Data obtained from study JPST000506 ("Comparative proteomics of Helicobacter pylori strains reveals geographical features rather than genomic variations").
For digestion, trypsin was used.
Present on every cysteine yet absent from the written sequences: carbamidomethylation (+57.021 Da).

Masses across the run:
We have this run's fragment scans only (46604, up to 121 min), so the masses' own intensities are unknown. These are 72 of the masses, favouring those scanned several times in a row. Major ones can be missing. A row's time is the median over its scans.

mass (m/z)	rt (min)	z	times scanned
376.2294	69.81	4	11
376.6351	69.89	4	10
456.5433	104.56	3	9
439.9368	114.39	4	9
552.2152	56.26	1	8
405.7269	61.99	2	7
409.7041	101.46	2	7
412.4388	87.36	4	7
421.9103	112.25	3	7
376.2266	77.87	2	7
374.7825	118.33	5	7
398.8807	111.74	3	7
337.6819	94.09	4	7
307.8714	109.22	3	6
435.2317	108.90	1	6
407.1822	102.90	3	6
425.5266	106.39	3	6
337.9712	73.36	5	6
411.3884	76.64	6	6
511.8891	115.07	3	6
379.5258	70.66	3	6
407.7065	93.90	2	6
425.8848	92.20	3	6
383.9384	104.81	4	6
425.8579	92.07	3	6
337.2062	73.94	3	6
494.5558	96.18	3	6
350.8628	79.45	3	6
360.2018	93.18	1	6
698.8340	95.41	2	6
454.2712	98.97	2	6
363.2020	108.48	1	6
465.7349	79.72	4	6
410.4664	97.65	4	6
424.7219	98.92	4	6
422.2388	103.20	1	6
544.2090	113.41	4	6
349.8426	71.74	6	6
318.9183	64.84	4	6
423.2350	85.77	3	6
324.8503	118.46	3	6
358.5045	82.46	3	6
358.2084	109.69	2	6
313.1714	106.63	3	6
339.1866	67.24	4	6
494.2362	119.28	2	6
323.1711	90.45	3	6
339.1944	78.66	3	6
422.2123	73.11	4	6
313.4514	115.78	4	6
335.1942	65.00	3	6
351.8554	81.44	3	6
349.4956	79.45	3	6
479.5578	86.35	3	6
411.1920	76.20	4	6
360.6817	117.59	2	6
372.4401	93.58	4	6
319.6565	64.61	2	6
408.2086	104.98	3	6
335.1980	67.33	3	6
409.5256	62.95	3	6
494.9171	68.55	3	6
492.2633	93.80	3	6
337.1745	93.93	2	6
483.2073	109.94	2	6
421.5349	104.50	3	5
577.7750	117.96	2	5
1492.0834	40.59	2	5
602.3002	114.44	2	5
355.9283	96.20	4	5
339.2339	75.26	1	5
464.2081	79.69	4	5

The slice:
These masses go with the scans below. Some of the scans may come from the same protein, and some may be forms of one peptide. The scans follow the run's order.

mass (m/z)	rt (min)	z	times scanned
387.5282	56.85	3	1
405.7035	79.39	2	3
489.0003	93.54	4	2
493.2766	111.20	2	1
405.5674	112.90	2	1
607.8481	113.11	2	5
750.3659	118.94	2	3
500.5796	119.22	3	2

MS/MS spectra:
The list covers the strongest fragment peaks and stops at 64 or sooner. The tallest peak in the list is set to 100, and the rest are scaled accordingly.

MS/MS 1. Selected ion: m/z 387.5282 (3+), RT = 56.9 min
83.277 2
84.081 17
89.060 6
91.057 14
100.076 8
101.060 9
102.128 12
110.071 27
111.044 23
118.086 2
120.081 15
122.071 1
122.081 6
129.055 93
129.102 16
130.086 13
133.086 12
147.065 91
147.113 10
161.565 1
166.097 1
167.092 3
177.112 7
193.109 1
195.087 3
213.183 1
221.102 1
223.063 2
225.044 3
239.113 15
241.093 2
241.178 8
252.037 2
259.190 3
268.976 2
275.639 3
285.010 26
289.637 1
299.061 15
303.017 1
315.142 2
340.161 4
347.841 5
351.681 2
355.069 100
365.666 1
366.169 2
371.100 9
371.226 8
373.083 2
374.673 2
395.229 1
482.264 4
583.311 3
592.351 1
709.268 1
Possible peptides:
- THTTHTSTFK (99%)
Labelled peaks:
imm. K-NH3 84.081
imm. H 110.071
imm. F 120.081
y1-H2O 129.102
y1-NH3 130.086
y1 147.113
b2-H2O 221.102
b2 239.113
b5(2+) 289.637
b3 340.161
y6-H2O(2+) 351.681
b7-H2O(2+) 374.673
y3 395.229
y4 482.264
y5 583.311

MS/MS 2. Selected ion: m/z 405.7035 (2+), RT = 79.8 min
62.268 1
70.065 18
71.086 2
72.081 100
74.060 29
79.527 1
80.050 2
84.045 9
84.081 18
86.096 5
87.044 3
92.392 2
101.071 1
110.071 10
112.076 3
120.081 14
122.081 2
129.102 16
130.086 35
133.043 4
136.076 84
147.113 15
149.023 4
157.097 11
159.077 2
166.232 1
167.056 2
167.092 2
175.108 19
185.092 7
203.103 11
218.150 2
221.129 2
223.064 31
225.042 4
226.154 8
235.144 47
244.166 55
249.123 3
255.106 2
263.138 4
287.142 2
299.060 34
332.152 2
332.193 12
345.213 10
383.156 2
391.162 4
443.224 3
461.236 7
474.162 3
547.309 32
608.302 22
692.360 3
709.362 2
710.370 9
Possible peptides:
- TTFENAK (99%)
Labelled peaks:
a1 74.060
imm. E-H2O 84.045
imm. K-NH3 84.081
imm. F 120.081
y1-H2O 129.102
y1-NH3 130.086
y1 147.113
a2 175.108
b2-H2O 185.092
b2 203.103
y2 218.150
y3 332.193
internal FEN 391.162
y4-H2O 443.224
y4 461.236
y5 608.302

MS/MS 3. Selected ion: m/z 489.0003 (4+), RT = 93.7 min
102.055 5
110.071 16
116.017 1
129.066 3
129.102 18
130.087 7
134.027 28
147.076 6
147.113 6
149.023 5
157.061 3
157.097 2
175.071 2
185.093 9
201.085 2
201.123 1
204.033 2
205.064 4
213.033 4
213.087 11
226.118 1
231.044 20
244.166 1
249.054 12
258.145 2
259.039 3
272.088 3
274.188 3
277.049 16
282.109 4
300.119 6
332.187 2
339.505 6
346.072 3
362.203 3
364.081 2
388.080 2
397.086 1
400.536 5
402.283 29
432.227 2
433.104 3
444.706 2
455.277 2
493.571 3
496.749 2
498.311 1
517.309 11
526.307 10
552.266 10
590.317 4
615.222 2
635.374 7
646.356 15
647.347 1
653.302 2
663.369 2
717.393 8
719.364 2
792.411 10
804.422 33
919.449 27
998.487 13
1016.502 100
Possible peptides:
- RGLQAHEAENKEDLSQK (90%)
Labelled peaks:
imm. E 102.055
imm. H 110.071
y1-H2O 129.102
y1-NH3 130.087
y1 147.113
y2-NH3 258.145
b6(2+) 332.187
y3 362.203
b8(2+) 432.227
b4 455.277
b13(3+) 493.571
b9(2+) 496.749
a5 498.311
b5 526.307
y5 590.317
a6 635.374
b6 663.369
y6 719.364
b7 792.411

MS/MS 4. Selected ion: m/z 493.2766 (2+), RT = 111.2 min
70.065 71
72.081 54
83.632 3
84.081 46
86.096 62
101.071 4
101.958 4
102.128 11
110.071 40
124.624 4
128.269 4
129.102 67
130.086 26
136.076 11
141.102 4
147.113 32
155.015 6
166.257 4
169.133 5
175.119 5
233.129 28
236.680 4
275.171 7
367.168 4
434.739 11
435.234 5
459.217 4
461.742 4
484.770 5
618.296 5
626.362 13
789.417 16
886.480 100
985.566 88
Possible peptides:
- VPYTHLQK (90%)
Labelled peaks:
imm. P 70.065
imm. V 72.081
imm. K-NH3 84.081
imm. L/I 86.096
imm. Q 101.071
imm. H 110.071
y1-H2O 129.102
y1-NH3 130.086
imm. Y 136.076
y1 147.113
a2 169.133
y2 275.171
y7-H2O(2+) 434.739
y7-NH3(2+) 435.234
y5 626.362
y7 886.480

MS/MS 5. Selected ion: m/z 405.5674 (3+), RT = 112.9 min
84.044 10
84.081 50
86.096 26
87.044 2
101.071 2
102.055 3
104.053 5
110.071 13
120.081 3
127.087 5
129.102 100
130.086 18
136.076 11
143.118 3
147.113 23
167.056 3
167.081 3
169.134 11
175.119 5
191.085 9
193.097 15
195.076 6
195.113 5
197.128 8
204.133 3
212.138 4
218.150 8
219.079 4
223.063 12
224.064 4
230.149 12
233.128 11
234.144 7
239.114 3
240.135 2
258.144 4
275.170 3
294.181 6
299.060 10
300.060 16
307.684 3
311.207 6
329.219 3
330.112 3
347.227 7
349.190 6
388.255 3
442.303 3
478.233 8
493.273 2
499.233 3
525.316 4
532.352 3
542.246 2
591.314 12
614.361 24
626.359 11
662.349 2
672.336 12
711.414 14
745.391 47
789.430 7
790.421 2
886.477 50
Relative to scan 4, the neutral mass is about 229.14 Da heavier. Shared peaks include scan 4's y1, y2, y5 and y7.
Possible peptides:
- TKVPYTHLQK (99%)
Labelled peaks:
imm. Q-NH3 84.044
imm. K-NH3 84.081
imm. L/I 86.096
imm. Q 101.071
imm. H 110.071
y1-H2O 129.102
y1-NH3 130.086
imm. Y 136.076
y1 147.113
b2-H2O 212.138
b2 230.149
y2-NH3 258.144
y2 275.170
b3-H2O 311.207
b3 329.219
y3 388.255
y8(2+) 493.273
internal PYTH 499.233
y4 525.316
y5 626.359
y6 789.430
y7 886.477

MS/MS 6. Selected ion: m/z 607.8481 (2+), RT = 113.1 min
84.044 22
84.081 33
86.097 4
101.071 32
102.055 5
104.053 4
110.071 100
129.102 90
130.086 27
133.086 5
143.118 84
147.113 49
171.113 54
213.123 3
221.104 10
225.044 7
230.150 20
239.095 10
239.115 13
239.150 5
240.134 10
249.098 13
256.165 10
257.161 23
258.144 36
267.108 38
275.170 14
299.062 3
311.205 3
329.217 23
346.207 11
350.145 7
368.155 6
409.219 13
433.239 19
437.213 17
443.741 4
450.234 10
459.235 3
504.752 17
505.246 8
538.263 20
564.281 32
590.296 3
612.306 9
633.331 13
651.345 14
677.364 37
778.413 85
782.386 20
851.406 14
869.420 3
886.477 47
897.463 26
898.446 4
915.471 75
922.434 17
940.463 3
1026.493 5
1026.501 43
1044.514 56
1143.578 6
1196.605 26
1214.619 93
The same neutral mass as scan 5, in a different charge state and at about the same time. The peaks in common include that scan's b2, b3, y1, y2 and y7.
Possible peptides:
- TKVPYTHLQK (90%)
Labelled peaks:
imm. Q-NH3 84.044
imm. K-NH3 84.081
imm. L/I 86.097
imm. Q 101.071
imm. H 110.071
y1-H2O 129.102
y1-NH3 130.086
y1 147.113
b2-NH3 213.123
b2 230.150
y2-H2O 257.161
y2-NH3 258.144
y2 275.170
b3-H2O 311.205
b3 329.217
y7(2+) 443.741
y7 886.477

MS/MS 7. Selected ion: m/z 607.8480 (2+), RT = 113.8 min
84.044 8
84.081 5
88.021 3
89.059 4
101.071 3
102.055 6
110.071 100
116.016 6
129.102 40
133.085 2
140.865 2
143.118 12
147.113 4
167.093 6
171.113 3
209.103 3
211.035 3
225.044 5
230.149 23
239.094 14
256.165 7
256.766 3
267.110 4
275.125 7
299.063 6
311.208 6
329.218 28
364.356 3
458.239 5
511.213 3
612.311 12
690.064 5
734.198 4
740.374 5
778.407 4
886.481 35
The same precursor as scan 6. Recurring here: scan 6's b2, b3, y1 and y7.
Possible peptides:
- TKVPYTHLQK (90%)
Labelled peaks:
imm. Q-NH3 84.044
imm. K-NH3 84.081
imm. Q 101.071
imm. H 110.071
y1-H2O 129.102
y1 147.113
b2 230.149
b3-H2O 311.208
b3 329.218
internal PYTHL 612.311
internal PYTHLQ 740.374
y7 886.481

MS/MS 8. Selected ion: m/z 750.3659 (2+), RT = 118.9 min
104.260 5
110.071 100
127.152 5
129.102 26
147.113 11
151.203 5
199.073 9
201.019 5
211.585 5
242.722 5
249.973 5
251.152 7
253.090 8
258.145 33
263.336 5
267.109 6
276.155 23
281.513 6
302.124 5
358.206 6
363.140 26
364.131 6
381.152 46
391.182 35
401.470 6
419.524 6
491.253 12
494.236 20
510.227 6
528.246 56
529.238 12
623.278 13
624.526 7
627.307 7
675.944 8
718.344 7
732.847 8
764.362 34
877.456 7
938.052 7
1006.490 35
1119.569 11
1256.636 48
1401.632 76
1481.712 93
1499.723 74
Possible peptides:
- ENHLEIHVHDEK (99%)
Labelled peaks:
imm. H 110.071
y1-H2O 129.102
y1 147.113
internal HL 251.152
internal HD 253.090
y2-H2O 258.145
y2 276.155
b3-H2O 363.140
b3-NH3 364.131
b3 381.152
y3 391.182
b4 494.236
y4-H2O 510.227
y4 528.246
b5 623.278
y5 627.307
b6-H2O 718.344
y6 764.362
y7 877.456
y8 1006.490
y9 1119.569
y10 1256.636
parent 1499.723

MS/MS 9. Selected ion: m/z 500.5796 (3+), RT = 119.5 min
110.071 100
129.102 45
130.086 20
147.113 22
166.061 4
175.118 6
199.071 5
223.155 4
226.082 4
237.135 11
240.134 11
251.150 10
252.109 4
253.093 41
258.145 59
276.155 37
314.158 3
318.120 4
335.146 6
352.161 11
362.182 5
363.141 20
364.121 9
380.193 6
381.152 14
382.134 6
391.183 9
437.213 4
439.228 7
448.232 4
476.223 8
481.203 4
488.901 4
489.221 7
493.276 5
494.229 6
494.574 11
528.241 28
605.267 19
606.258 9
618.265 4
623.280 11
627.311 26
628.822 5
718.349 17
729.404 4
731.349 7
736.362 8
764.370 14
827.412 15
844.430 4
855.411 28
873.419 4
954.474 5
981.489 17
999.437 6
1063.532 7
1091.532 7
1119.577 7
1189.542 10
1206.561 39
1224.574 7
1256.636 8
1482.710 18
The same neutral mass as scan 8, in a different charge state. The peaks in common include scan 8's y1, y2, y3, y4, y5, y6, y9 and y10.
Possible peptides:
- ENHLEIHVHDEK (99%)
Labelled peaks:
imm. H 110.071
y1-H2O 129.102
y1-NH3 130.086
y1 147.113
internal HL-CO 223.155
b2-H2O 226.082
internal HV 237.135
internal HL 251.150
internal NH 252.109
internal HD 253.093
y2-H2O 258.145
y2 276.155
y5(2+) 314.158
internal VHD 352.161
internal HLE-H2O 362.182
b3-H2O 363.141
b3-NH3 364.121
internal HLE 380.193
b3 381.152
internal HDE 382.134
y3 391.183
b7(2+) 437.213
y7(2+) 439.228
b4-H2O 476.223
internal VHDE 481.203
internal HVHD 489.221
internal HLEI 493.276
parent-H2O(3+) 494.574
y4 528.241
b5-H2O 605.267
b5-NH3 606.258
b5 623.280
y5 627.311
y10(2+) 628.822
b6-H2O 718.349
b6 736.362
y6 764.370
b7-H2O 855.411
b7 873.419
b8-H2O 954.474
b9-H2O 1091.532
y9 1119.577
b10-H2O 1206.561
b10 1224.574
y10 1256.636

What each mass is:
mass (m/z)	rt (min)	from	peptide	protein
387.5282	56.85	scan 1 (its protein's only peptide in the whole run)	THTTHTSTFK	ansA (rests on one peptide)
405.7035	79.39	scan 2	TTFENAK	pepA
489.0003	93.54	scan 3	RGLQAHEAENKEDLSQK	a variant or close relative of type I site-specific deoxyribonuclease (A0ABD6QV69)
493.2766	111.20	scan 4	VPYTHLQK	a variant or close relative of trpD
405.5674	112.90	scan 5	TKVPYTHLQK	a variant or close relative of trpD
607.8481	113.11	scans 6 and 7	TKVPYTHLQK	a variant or close relative of trpD
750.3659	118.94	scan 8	ENHLEIHVHDEK	pepA
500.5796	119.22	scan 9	ENHLEIHVHDEK	pepA

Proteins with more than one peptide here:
- Scans 2, 8 and 9: 2 peptides of Cytosol aminopeptidase (pepA, O25294). These scans cover residues 9-15 and 203-214 of its 496 residues.
- Scans 4, 5, 6 and 7: 2 peptides of Anthranilate phosphoribosyltransferase (trpD, P56737) or of its close relatives.